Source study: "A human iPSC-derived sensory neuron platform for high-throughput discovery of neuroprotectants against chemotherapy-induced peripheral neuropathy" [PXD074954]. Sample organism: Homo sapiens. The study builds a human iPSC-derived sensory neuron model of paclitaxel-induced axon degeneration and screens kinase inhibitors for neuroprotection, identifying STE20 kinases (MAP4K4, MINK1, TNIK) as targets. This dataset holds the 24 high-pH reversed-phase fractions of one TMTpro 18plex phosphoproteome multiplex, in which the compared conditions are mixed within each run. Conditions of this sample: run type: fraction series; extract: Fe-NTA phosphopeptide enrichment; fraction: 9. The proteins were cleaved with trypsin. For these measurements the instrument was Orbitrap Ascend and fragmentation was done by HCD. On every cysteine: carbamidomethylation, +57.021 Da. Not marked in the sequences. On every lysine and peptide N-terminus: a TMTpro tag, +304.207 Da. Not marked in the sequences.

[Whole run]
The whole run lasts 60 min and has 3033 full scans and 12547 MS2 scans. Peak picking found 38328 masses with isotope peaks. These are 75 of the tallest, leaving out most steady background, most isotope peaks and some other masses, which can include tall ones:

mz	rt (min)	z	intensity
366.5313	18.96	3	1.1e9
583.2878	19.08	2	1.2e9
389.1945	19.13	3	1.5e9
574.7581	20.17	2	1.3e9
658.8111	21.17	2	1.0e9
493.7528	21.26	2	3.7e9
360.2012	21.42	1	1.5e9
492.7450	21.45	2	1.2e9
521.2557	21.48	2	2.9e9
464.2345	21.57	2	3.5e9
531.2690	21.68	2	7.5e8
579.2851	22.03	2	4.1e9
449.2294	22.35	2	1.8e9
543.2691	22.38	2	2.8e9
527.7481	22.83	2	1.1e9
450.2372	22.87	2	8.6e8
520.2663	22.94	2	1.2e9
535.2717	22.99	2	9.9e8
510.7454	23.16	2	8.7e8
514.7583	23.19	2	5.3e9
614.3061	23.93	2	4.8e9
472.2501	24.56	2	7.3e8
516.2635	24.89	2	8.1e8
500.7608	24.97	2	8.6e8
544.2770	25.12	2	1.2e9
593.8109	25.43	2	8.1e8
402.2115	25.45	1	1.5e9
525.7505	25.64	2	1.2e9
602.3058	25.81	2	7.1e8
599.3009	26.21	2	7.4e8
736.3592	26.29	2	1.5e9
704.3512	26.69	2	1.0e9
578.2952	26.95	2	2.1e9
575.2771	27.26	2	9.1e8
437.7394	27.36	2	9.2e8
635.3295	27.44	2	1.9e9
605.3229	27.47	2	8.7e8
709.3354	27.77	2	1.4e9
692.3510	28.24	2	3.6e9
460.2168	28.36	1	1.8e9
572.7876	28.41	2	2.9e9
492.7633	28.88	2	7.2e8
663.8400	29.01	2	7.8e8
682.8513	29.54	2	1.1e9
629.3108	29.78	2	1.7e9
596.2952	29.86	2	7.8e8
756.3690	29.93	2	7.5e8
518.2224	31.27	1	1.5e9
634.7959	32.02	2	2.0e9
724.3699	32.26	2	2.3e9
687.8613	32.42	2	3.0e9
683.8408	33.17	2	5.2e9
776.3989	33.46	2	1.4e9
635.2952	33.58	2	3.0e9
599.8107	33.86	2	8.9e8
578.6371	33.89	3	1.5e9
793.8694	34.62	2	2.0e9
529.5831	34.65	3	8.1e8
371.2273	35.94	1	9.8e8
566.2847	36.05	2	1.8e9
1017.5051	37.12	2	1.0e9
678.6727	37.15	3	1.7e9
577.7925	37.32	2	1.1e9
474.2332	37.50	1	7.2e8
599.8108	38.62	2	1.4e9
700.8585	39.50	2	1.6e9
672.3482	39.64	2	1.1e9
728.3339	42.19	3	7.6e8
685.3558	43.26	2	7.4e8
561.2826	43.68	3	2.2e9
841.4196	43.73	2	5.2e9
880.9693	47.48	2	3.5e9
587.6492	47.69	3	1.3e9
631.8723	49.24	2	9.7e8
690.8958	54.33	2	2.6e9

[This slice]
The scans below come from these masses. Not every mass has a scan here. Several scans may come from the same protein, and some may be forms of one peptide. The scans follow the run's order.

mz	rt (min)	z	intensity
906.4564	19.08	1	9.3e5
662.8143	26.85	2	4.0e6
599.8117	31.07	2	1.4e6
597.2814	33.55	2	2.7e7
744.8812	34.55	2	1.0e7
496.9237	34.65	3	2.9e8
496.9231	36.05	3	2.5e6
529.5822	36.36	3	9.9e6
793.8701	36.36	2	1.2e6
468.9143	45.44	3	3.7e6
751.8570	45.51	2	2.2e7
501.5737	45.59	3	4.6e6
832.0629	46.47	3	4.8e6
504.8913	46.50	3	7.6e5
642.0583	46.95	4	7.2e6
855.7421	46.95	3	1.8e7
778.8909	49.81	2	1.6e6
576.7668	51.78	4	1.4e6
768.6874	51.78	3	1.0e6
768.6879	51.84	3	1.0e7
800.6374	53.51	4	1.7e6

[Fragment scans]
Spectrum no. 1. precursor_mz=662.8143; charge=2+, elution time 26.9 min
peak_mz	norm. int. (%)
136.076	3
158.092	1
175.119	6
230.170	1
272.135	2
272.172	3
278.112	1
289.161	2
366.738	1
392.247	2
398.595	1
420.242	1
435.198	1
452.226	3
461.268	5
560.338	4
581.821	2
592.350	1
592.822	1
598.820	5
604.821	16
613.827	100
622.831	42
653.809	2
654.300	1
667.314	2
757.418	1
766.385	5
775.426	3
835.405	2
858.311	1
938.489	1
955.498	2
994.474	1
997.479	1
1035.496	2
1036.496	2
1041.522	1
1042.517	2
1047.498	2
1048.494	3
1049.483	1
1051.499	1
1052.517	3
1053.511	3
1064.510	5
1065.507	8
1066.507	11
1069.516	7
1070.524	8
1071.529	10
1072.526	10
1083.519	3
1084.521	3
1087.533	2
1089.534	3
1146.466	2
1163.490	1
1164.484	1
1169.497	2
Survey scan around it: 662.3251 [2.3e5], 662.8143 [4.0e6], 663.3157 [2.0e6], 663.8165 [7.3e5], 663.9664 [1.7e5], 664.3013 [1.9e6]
Candidates:
#1 SS[Phospho]VSQYNR (0.95)
Ion assignments: 136.076 = immonium Y; 158.092 = y1-NH3; 175.119 = y1; 272.135 = y2-NH3; 278.112 = internal YN; 289.161 = y2; 392.247 = b1; 435.198 = y3-NH3; 452.226 = y3; 461.268 = b2-H3PO4; 560.338 = b3-H3PO4; 613.827 = precursor-H3PO4²⁺; 653.809 = precursor-H2O²⁺; 654.300 = precursor-NH3²⁺; 667.314 = y5; 766.385 = y6; 775.426 = b5-H3PO4; 835.405 = y7-H3PO4; 938.489 = b6-H3PO4

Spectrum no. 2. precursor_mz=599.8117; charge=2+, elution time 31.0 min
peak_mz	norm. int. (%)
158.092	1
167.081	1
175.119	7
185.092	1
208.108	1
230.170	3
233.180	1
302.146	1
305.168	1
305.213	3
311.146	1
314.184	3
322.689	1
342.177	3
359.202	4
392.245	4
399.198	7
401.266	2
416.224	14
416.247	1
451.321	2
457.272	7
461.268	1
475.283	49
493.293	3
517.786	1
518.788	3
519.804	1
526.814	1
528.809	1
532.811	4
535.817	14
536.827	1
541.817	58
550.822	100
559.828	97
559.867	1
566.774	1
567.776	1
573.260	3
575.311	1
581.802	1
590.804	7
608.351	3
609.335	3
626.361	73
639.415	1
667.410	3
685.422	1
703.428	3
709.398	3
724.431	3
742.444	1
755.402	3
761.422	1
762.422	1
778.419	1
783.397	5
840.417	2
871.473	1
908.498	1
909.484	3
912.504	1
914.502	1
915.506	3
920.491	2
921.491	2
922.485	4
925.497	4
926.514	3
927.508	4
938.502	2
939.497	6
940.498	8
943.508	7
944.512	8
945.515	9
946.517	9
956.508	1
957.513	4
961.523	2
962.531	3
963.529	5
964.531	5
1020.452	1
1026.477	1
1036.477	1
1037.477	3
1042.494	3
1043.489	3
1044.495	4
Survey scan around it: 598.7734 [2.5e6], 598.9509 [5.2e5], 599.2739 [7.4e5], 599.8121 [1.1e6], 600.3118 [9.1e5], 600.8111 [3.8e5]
Candidates:
#1 ST[Phospho]PIGPSR (0.98)
Ion assignments: 158.092 = y1-NH3; 167.081 = internal PS-H2O; 175.119 = y1; 185.092 = internal PS; 305.168 = y6-NH3²⁺; 305.213 = tag ion; 342.177 = y3-NH3; 359.202 = y3; 392.245 = b1; 399.198 = y4-NH3; 416.224 = y4; 475.283 = b2-H3PO4; 550.822 = precursor-H3PO4²⁺; 573.260 = b2; 590.804 = precursor-H2O²⁺; 608.351 = y6-H2O; 609.335 = y6-NH3; 626.361 = y6; 685.422 = b4-H3PO4; 709.398 = y7-H3PO4; 742.444 = b5-H3PO4; 755.402 = a4; 783.397 = b4; 840.417 = b5

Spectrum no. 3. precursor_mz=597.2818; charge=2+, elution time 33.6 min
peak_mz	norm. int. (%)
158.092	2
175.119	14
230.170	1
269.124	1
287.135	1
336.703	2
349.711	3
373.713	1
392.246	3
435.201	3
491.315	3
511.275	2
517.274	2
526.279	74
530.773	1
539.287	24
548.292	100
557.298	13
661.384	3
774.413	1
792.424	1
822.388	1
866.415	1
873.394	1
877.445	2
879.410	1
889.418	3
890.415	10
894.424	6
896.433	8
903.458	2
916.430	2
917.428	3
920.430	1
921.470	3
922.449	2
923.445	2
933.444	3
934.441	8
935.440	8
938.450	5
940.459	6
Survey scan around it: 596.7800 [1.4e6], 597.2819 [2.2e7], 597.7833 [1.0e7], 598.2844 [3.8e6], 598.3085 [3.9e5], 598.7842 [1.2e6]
Candidates:
#1 SVTS[Phospho]MER (0.65)
#2 SVT[Phospho]SMER (0.35)
Ion assignments for the leading candidate: 158.092 = y1-NH3; 175.119 = y1; 287.135 = y2-NH3; 392.246 = b1; 435.201 = y3; 491.315 = b2; 548.292 = precursor-H3PO4²⁺; 661.384 = b4-H3PO4; 792.424 = b5-H3PO4; 921.470 = b6-H3PO4

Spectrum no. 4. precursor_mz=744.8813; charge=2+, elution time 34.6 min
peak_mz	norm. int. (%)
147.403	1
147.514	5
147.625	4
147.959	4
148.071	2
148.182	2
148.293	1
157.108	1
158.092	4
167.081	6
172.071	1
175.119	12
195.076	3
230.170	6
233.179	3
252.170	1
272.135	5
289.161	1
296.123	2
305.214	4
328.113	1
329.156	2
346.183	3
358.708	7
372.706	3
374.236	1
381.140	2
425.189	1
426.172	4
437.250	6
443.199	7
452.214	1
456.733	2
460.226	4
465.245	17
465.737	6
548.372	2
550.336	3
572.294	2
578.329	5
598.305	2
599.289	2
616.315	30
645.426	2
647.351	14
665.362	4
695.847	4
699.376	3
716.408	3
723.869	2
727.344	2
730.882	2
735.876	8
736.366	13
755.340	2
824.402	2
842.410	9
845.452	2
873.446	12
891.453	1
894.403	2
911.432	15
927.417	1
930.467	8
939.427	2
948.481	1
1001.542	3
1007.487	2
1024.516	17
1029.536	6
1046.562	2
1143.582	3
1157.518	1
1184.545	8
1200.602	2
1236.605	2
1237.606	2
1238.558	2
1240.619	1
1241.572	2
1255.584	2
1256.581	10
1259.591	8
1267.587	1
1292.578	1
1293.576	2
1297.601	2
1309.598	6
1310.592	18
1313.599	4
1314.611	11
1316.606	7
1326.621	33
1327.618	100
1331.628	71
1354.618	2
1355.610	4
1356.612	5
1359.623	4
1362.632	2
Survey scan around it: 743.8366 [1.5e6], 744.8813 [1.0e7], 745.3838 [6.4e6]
Candidates: no reliable match

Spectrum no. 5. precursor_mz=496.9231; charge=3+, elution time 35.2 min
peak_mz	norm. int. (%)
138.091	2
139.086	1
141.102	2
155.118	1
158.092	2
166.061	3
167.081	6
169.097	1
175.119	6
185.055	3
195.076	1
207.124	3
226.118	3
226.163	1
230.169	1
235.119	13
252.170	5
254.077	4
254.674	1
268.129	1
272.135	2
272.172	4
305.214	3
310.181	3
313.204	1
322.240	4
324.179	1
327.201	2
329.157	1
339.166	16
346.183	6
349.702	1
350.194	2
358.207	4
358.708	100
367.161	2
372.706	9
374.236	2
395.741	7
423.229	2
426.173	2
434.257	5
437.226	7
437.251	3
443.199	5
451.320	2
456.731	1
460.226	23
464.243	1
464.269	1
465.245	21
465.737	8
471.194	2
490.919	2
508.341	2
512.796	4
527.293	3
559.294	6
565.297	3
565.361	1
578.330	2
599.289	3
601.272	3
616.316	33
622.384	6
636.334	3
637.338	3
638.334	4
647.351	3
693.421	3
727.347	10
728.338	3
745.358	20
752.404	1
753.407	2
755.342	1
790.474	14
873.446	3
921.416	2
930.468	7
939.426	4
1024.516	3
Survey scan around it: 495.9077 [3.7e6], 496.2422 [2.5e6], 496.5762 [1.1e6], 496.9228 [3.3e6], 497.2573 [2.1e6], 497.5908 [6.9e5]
Candidates:
#1 CIS[Dehydrated]PEGVNGNR (0.90)
Ion assignments: 158.092 = y1-NH3; 175.119 = y1; 272.135 = y2-NH3; 305.214 = tag ion; 329.157 = y3-NH3; 346.183 = y3; 437.251 = a1; 443.199 = y4-NH3; 460.226 = y4; 465.245 = b1; 490.919 = precursor-H2O³⁺; 559.294 = y5; 578.330 = b2; 599.289 = y6-NH3; 616.316 = y6; 647.351 = b3; 727.347 = y7-H2O; 728.338 = y7-NH3; 745.358 = y7; 873.446 = b5; 930.468 = b6; 1024.516 = y10

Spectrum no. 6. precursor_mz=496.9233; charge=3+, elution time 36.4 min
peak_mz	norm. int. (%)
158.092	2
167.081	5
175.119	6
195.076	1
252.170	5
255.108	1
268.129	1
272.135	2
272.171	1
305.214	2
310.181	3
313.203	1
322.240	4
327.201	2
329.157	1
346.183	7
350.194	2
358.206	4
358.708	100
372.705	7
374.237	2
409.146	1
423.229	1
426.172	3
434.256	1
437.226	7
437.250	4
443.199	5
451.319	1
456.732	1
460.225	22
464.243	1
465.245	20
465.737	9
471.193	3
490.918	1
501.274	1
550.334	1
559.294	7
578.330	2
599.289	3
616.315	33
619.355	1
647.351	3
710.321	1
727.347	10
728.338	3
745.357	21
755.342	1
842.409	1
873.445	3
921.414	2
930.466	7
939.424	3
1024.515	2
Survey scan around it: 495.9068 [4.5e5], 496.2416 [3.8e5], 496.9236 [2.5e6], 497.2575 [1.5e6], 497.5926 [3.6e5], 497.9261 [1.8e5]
Same precursor as scan 5. The peaks in common include that scan's b6, y1, y3, y4, y5, y6, y7 and y10.
Candidates:
#1 CIS[Dehydrated]PEGVNGNR (0.90)
Ion assignments: 158.092 = y1-NH3; 167.081 = internal S[Dehydrated]P; 175.119 = y1; 272.135 = y2-NH3; 305.214 = tag ion; 329.157 = y3-NH3; 346.183 = y3; 437.250 = a1; 443.199 = y4-NH3; 460.225 = y4; 465.245 = b1; 490.918 = precursor-H2O³⁺; 550.334 = a2; 559.294 = y5; 578.330 = b2; 599.289 = y6-NH3; 616.315 = y6; 619.355 = a3; 647.351 = b3; 727.347 = y7-H2O; 728.338 = y7-NH3; 745.357 = y7; 842.409 = y8; 873.445 = b5; 930.466 = b6; 1024.515 = y10

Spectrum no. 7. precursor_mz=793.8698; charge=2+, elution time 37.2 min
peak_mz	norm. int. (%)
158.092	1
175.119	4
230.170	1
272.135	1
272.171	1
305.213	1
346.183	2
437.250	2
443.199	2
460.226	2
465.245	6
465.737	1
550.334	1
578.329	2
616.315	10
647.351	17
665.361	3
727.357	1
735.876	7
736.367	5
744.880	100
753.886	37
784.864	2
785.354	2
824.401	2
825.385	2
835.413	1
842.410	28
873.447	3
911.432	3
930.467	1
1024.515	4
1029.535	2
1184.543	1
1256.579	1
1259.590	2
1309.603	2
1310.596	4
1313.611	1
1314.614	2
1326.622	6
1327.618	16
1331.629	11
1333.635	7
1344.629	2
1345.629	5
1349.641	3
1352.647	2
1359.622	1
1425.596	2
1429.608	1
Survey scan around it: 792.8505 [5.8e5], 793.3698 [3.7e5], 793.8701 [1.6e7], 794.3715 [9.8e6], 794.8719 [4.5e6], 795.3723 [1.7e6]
Relative to scan 6, the neutral mass is about 97.98 Da heavier. Recurring here: that scan's b1, b2, y1, y3, y4, y6 and y8.
Candidates:
#1 CIS[Phospho]PEGVNGNR (0.99)
Ion assignments: 158.092 = y1-NH3; 175.119 = y1; 272.135 = y2-NH3; 305.213 = tag ion; 346.183 = y3; 437.250 = a1; 443.199 = y4-NH3; 460.226 = y4; 465.245 = b1; 550.334 = a2; 578.329 = b2; 616.315 = y6; 647.351 = b3-H3PO4; 744.880 = precursor-H3PO4²⁺; 784.864 = precursor-H2O²⁺; 785.354 = precursor-NH3²⁺; 824.401 = y8-H2O; 825.385 = y8-NH3; 842.410 = y8; 873.447 = b5-H3PO4; 911.432 = y9-H3PO4; 930.467 = b6-H3PO4; 1024.515 = y10-H3PO4; 1029.535 = b7-H3PO4

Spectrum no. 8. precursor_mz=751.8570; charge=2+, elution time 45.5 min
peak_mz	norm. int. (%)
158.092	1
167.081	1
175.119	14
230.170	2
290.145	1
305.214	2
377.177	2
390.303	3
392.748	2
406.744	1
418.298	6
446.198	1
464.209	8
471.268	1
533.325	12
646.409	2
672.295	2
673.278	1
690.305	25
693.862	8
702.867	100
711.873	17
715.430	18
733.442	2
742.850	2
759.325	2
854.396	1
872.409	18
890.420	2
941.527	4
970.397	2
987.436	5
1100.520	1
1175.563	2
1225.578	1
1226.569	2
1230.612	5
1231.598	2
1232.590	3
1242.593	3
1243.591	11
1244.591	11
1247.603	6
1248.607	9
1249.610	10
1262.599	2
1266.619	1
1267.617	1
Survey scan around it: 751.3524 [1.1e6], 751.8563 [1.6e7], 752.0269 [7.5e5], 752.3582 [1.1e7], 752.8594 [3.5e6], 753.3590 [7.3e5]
Candidates:
#1 IDLS[Phospho]PESSDR (0.99)
Ion assignments: 158.092 = y1-NH3; 175.119 = y1; 290.145 = y2; 305.214 = tag ion; 377.177 = y3; 390.303 = a1; 418.298 = b1; 446.198 = y4-H2O; 464.209 = y4; 533.325 = b2; 646.409 = b3; 672.295 = y6-H2O; 673.278 = y6-NH3; 690.305 = y6; 702.867 = precursor-H3PO4²⁺; 715.430 = b4-H3PO4; 742.850 = precursor-H2O²⁺; 759.325 = y7-H3PO4; 872.409 = y8-H3PO4; 941.527 = b6-H3PO4; 987.436 = y9-H3PO4; 1230.612 = b9-H3PO4

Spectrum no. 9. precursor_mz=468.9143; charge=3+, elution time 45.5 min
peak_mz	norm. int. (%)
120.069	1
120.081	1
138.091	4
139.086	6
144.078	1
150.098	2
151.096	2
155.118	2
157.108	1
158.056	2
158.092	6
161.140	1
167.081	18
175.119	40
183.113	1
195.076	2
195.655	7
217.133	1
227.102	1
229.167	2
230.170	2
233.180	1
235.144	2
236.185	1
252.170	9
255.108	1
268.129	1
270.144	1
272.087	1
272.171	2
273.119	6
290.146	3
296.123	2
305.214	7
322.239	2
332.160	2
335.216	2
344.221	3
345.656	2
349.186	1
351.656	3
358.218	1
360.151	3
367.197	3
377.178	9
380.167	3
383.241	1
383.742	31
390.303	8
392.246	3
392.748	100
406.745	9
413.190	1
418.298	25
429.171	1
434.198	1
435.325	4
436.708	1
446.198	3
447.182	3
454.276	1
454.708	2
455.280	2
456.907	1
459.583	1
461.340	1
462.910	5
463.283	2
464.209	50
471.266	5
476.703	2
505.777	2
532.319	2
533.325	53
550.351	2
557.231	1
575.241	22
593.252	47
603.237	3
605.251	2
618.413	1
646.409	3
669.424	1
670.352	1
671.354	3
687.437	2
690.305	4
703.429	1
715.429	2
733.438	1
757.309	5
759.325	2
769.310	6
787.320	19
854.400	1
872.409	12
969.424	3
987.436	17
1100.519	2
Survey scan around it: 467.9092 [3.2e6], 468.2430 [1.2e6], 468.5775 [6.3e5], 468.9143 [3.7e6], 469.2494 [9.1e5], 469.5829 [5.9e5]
Against scan 8, this peptide measures about 97.98 Da lighter. The peaks in common include scan 8's b1, b2, b3, y1, y2, y3, y4 and y6.
Candidates:
#1 IDLS[Dehydrated]PESSDR (0.90)
Ion assignments: 139.086 = internal S[Dehydrated]P-CO; 155.118 = internal LS[Dehydrated]-CO; 157.108 = y1-H2O; 158.092 = y1-NH3; 167.081 = internal S[Dehydrated]P; 175.119 = y1; 183.113 = internal LS[Dehydrated]; 227.102 = internal PE; 273.119 = y2-NH3; 290.146 = y2; 296.123 = internal S[Dehydrated]PE; 305.214 = tag ion; 345.656 = y6²⁺; 360.151 = y3-NH3; 377.178 = y3; 380.167 = y7²⁺; 390.303 = a1; 418.298 = b1; 436.708 = y8²⁺; 446.198 = y4-H2O; 447.182 = y4-NH3; 462.910 = precursor-H2O³⁺; 464.209 = y4; 533.325 = b2; 575.241 = y5-H2O; 593.252 = y5; 618.413 = a3; 646.409 = b3; 687.437 = a4; 690.305 = y6; 715.429 = b4; 759.325 = y7; 854.400 = y8-H2O; 872.409 = y8; 969.424 = y9-H2O; 987.436 = y9

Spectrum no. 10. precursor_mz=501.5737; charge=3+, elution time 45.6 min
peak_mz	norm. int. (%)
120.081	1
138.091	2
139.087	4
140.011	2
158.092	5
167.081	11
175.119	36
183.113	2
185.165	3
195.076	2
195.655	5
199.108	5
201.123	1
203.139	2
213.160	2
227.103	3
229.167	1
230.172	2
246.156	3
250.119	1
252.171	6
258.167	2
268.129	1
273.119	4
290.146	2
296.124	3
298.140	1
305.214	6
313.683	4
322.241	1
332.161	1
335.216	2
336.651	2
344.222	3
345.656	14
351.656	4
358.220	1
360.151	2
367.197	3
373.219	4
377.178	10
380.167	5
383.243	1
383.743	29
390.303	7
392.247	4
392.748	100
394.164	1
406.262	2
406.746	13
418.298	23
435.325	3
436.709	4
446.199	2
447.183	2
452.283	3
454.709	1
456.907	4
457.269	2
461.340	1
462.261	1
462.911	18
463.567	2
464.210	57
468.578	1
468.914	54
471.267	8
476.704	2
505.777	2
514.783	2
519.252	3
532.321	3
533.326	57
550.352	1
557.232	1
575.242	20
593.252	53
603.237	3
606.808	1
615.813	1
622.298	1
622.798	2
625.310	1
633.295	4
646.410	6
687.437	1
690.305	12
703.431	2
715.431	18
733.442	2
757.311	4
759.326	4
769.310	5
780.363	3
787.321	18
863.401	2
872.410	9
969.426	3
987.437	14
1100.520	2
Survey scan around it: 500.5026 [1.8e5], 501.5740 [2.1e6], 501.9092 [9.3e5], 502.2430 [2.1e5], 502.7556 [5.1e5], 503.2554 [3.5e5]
Same neutral mass as scan 8, at another charge and at about the same time. Shared peaks include scan 8's b1, b2, b3, y1, y2, y3, y4 and y6.
Candidates:
#1 IDLS[Phospho]PESSDR (0.99)
Ion assignments: 158.092 = y1-NH3; 175.119 = y1; 199.108 = internal PE-CO; 227.103 = internal PE; 273.119 = y2-NH3; 290.146 = y2; 305.214 = tag ion; 336.651 = y6-H2O²⁺; 345.656 = y6²⁺; 360.151 = y3-NH3; 377.178 = y3; 380.167 = y7-H3PO4²⁺; 390.303 = a1; 418.298 = b1; 436.709 = y8-H3PO4²⁺; 446.199 = y4-H2O; 447.183 = y4-NH3; 464.210 = y4; 468.914 = precursor-H3PO4³⁺; 533.326 = b2; 575.242 = y5-H2O; 593.252 = y5; 646.410 = b3; 690.305 = y6; 715.431 = b4-H3PO4; 759.326 = y7-H3PO4; 872.410 = y8-H3PO4; 987.437 = y9-H3PO4

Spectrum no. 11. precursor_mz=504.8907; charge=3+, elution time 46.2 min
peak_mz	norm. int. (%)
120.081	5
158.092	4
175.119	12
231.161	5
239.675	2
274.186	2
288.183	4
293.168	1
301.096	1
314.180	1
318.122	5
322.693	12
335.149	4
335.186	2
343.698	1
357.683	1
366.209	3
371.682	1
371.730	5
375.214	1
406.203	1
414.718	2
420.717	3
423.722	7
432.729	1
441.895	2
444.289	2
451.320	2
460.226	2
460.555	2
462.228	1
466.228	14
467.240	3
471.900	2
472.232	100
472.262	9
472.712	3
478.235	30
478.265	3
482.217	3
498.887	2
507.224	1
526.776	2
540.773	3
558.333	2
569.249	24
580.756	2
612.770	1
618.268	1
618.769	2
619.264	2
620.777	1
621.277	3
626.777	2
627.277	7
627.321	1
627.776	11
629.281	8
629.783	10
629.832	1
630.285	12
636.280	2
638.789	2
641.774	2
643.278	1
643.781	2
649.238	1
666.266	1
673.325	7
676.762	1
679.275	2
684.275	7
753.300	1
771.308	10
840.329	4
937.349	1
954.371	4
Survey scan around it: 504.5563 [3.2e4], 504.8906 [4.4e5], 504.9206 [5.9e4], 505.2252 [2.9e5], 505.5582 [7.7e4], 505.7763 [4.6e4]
Candidates:
#1 RNS[Phospho]SDSFCR (0.99)
Ion assignments: 120.081 = immonium F; 158.092 = y1-NH3; 175.119 = y1; 231.161 = b1²⁺; 288.183 = b2²⁺; 318.122 = y2-NH3; 322.693 = b3-H3PO4²⁺; 335.149 = y2; 366.209 = b4-H3PO4²⁺; 371.682 = b3²⁺; 423.722 = b5-H3PO4²⁺; 467.240 = b6-H3PO4²⁺; 472.232 = precursor-H3PO4³⁺; 472.712 = b5²⁺; 482.217 = y3; 498.887 = precursor-H2O³⁺; 507.224 = b6-H2O²⁺; 540.773 = b7-H3PO4²⁺; 558.333 = b2-NH3; 569.249 = y4; 580.756 = b7-H2O²⁺; 666.266 = y5-H2O; 684.275 = y5; 753.300 = y6-H2O; 771.308 = y6; 840.329 = y7-H3PO4; 954.371 = y8-H3PO4

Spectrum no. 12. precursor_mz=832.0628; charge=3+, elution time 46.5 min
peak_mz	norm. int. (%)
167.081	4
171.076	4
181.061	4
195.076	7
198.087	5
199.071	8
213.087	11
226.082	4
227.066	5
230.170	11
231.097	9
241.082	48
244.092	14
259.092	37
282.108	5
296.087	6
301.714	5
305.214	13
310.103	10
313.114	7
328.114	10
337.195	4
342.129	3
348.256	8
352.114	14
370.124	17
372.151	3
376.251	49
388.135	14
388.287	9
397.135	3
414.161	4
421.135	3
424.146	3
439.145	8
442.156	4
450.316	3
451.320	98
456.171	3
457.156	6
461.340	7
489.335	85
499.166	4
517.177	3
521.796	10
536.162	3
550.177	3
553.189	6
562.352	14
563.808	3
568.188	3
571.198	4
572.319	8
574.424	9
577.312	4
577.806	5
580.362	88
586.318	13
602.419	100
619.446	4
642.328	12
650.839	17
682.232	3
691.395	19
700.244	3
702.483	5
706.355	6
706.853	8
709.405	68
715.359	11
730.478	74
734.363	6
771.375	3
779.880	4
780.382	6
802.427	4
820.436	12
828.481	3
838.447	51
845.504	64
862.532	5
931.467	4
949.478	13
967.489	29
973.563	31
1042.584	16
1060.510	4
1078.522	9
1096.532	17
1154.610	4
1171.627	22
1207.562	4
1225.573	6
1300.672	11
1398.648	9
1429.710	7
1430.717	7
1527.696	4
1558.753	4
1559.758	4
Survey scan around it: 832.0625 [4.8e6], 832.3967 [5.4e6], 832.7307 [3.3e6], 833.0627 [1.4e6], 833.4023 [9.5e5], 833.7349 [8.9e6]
Candidates:
#1 ALIQDQS[Phospho]EEEEEEEK (0.99)
Ion assignments: 231.097 = internal EE-CO; 241.082 = internal EE-H2O; 244.092 = internal QD; 259.092 = internal EE; 305.214 = tag ion; 348.256 = a1; 370.124 = internal EEE-H2O; 372.151 = internal QDQ; 376.251 = b1; 388.135 = internal EEE; 451.320 = y1; 461.340 = a2; 489.335 = b2; 517.177 = internal EEEE; 562.352 = y2-H2O; 574.424 = a3; 580.362 = y2; 602.419 = b3; 691.395 = y3-H2O; 702.483 = a4; 709.405 = y3; 730.478 = b4; 820.436 = y4-H2O; 828.481 = b5-NH3; 838.447 = y4; 845.504 = b5; 949.478 = y5-H2O; 967.489 = y5; 973.563 = b6; 1042.584 = b7-H3PO4; 1078.522 = y6-H2O; 1096.532 = y6; 1171.627 = b8-H3PO4; 1207.562 = y7-H2O; 1225.573 = y7; 1300.672 = b9-H3PO4; 1398.648 = b9; 1429.710 = b10-H3PO4; 1430.717 = b10-H3PO4+i; 1527.696 = b10; 1558.753 = b11-H3PO4; 1559.758 = b11-H3PO4+i

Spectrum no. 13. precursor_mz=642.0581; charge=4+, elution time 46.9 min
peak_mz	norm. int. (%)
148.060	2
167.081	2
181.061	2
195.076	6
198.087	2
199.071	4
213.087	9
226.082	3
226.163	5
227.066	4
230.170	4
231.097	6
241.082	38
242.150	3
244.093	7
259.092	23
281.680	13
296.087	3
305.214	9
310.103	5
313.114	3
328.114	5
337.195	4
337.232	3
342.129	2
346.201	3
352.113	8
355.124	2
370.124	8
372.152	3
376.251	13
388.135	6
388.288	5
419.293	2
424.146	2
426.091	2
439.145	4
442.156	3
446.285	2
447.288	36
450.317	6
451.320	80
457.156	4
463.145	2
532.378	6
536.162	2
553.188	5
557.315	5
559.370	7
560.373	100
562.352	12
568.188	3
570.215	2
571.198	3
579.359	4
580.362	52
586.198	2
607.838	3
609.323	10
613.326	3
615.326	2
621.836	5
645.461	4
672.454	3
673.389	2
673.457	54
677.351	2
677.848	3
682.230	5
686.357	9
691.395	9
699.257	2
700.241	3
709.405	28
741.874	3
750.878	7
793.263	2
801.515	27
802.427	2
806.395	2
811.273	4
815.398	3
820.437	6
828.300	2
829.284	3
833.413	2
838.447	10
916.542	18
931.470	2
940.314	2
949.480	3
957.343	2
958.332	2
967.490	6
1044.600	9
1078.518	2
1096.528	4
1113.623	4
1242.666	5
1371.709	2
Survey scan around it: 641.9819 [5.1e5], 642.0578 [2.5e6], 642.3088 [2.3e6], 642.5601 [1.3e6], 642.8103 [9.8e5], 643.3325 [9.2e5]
Compared with scan 12, this peptide measures about 71.04 Da heavier. Shared peaks include that scan's b1, y1, y2, y3, y4, y5 and y6. Moved by the same mass: that scan's b2 to 560.373 (b3 here), b3 to 673.457 (b4 here), b4 to 801.515 (b5 here), b5 to 916.542 (b6 here), b6 to 1044.600 (b7 here).
Candidates:
#1 AALIQDQS[Phospho]EEEEEEEK (0.99)
Ion assignments: 226.163 = y1²⁺; 231.097 = internal EE-CO; 241.082 = internal EE-H2O; 242.150 = internal IQ; 244.093 = internal QD; 259.092 = internal EE; 281.680 = y2-H2O²⁺; 305.214 = tag ion; 346.201 = y3-H2O²⁺; 370.124 = internal EEE-H2O; 372.152 = internal QDQ; 376.251 = b1; 388.135 = internal EEE; 419.293 = a2; 426.091 = internal S[Phospho]EE; 447.288 = b2; 451.320 = y1; 532.378 = a3; 560.373 = b3; 562.352 = y2-H2O; 580.362 = y2; 645.461 = a4; 673.457 = b4; 691.395 = y3-H2O; 709.405 = y3; 801.515 = b5; 820.437 = y4-H2O; 838.447 = y4; 916.542 = b6; 949.480 = y5-H2O; 967.490 = y5; 1044.600 = b7; 1078.518 = y6-H2O; 1096.528 = y6; 1113.623 = b8-H3PO4; 1242.666 = b9-H3PO4; 1371.709 = b10-H3PO4

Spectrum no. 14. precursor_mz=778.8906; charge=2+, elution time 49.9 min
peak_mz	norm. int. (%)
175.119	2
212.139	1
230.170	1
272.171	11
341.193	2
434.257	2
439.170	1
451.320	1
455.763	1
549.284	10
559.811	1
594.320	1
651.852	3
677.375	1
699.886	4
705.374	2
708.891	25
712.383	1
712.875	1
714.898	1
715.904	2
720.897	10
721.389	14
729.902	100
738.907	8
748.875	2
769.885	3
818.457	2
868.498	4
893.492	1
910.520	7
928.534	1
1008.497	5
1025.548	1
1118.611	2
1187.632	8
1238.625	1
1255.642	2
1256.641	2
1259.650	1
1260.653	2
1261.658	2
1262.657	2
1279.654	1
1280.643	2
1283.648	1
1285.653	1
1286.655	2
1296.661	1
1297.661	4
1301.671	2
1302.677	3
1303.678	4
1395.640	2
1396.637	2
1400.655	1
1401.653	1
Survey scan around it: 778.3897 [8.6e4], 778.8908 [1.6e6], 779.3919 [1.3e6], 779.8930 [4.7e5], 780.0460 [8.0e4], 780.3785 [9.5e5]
Candidates:
#1 EDGVLGSRS[Phospho]PR (0.99)
Ion assignments: 175.119 = y1; 272.171 = y2; 341.193 = y3-H3PO4; 434.257 = b1; 439.170 = y3; 455.763 = y9-H3PO4²⁺; 549.284 = b2; 559.811 = b8²⁺; 594.320 = b9-H3PO4²⁺; 677.375 = a4; 705.374 = b4; 729.902 = precursor-H3PO4²⁺; 769.885 = precursor-H2O²⁺; 818.457 = b5; 910.520 = y9-H3PO4; 1008.497 = y9; 1025.548 = y10-H3PO4; 1118.611 = b8; 1187.632 = b9-H3PO4

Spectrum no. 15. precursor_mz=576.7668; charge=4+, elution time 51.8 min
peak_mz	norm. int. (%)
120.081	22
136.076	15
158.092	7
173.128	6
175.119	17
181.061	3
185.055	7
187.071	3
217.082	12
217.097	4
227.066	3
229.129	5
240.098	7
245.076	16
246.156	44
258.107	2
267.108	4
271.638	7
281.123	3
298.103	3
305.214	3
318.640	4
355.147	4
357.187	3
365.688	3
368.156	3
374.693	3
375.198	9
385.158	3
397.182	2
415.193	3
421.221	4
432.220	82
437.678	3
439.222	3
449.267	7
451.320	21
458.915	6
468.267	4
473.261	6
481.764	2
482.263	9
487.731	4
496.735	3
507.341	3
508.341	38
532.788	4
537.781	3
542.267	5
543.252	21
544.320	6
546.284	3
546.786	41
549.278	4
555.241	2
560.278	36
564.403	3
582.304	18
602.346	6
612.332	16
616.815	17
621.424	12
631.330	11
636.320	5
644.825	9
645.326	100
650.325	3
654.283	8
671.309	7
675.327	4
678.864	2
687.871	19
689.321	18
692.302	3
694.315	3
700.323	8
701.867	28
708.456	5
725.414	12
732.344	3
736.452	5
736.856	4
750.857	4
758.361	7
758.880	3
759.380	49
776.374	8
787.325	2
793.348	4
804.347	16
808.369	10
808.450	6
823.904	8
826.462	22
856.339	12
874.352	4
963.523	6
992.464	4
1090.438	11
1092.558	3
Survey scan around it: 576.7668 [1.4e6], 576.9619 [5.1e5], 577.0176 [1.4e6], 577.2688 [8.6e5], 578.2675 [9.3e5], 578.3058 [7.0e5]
Candidates:
#1 GSYLTHEAS[Phospho]GLDEQGEAR (0.99)
Ion assignments: 136.076 = immonium Y; 158.092 = y1-NH3; 175.119 = y1; 187.071 = internal GE; 217.082 = internal DE-CO; 227.066 = internal DE-H2O; 229.129 = y2-NH3; 240.098 = internal EQ-H2O; 245.076 = internal DE; 246.156 = y2; 258.107 = internal EQ; 267.108 = internal HE; 271.638 = y5-H2O²⁺; 305.214 = tag ion; 357.187 = y3-H2O; 368.156 = internal THE; 375.198 = y3; 415.193 = y4-NH3; 432.220 = y4; 449.267 = b2; 473.261 = b6-H2O²⁺; 482.263 = b6²⁺; 487.731 = y9²⁺; 537.781 = b7-H2O²⁺; 542.267 = y5-H2O; 543.252 = y5-NH3; 546.786 = b7²⁺; 560.278 = y5; 582.304 = b8²⁺; 612.332 = b3; 616.815 = b9-H3PO4²⁺; 645.326 = b10-H3PO4²⁺; 671.309 = y6-H2O; 689.321 = y6; 694.315 = b10²⁺; 701.867 = b11-H3PO4²⁺; 725.414 = b4; 750.857 = b11²⁺; 759.380 = b12-H3PO4²⁺; 787.325 = y7-NH3; 804.347 = y7; 808.369 = b12²⁺; 808.450 = b5-H2O; 823.904 = b13-H3PO4²⁺; 826.462 = b5; 963.523 = b6; 1092.558 = b7

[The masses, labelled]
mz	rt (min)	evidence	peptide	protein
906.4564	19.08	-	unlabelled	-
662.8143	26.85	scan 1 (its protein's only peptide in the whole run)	SS[Phospho]VSQYNR	DOCK11 (rests on one peptide)
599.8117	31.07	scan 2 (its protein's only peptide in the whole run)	ST[Phospho]PIGPSR	ZBTB17 (rests on one peptide)
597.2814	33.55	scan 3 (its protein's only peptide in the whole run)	SVTS[Phospho]MER (site uncertain)	FER (rests on one peptide)
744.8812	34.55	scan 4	unlabelled	-
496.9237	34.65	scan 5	CIS[Dehydrated]PEGVNGNR	DCLK2
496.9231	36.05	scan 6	CIS[Dehydrated]PEGVNGNR	DCLK2
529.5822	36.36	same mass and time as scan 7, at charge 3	CIS[Phospho]PEGVNGNR	DCLK2
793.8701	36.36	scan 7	CIS[Phospho]PEGVNGNR	DCLK2
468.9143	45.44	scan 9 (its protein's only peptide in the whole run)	IDLS[Dehydrated]PESSDR	ZBTB5 (rests on one peptide)
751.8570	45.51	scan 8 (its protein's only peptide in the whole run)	IDLS[Phospho]PESSDR	ZBTB5 (rests on one peptide)
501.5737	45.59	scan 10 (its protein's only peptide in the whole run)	IDLS[Phospho]PESSDR	ZBTB5 (rests on one peptide)
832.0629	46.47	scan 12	ALIQDQS[Phospho]EEEEEEEK	ABCF1
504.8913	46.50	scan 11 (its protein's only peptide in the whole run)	RNS[Phospho]SDSFCR	TTC14 (rests on one peptide)
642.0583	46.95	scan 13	AALIQDQS[Phospho]EEEEEEEK	ABCF1
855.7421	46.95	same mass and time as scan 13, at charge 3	AALIQDQS[Phospho]EEEEEEEK	ABCF1
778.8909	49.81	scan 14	EDGVLGSRS[Phospho]PR	FAM193A
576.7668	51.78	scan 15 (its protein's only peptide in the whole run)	GSYLTHEAS[Phospho]GLDEQGEAR	CADM4 (rests on one peptide)
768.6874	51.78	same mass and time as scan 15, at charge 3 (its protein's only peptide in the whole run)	GSYLTHEAS[Phospho]GLDEQGEAR	CADM4 (rests on one peptide)
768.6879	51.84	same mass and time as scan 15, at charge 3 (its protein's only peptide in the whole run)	GSYLTHEAS[Phospho]GLDEQGEAR	CADM4 (rests on one peptide)
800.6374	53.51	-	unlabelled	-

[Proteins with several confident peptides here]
- Scans 12 and 13: 2 peptides of ATP-binding cassette sub-family F member 1 (ABCF1, Q8NE71). These scans cover residues 133-148 of its 845 residues.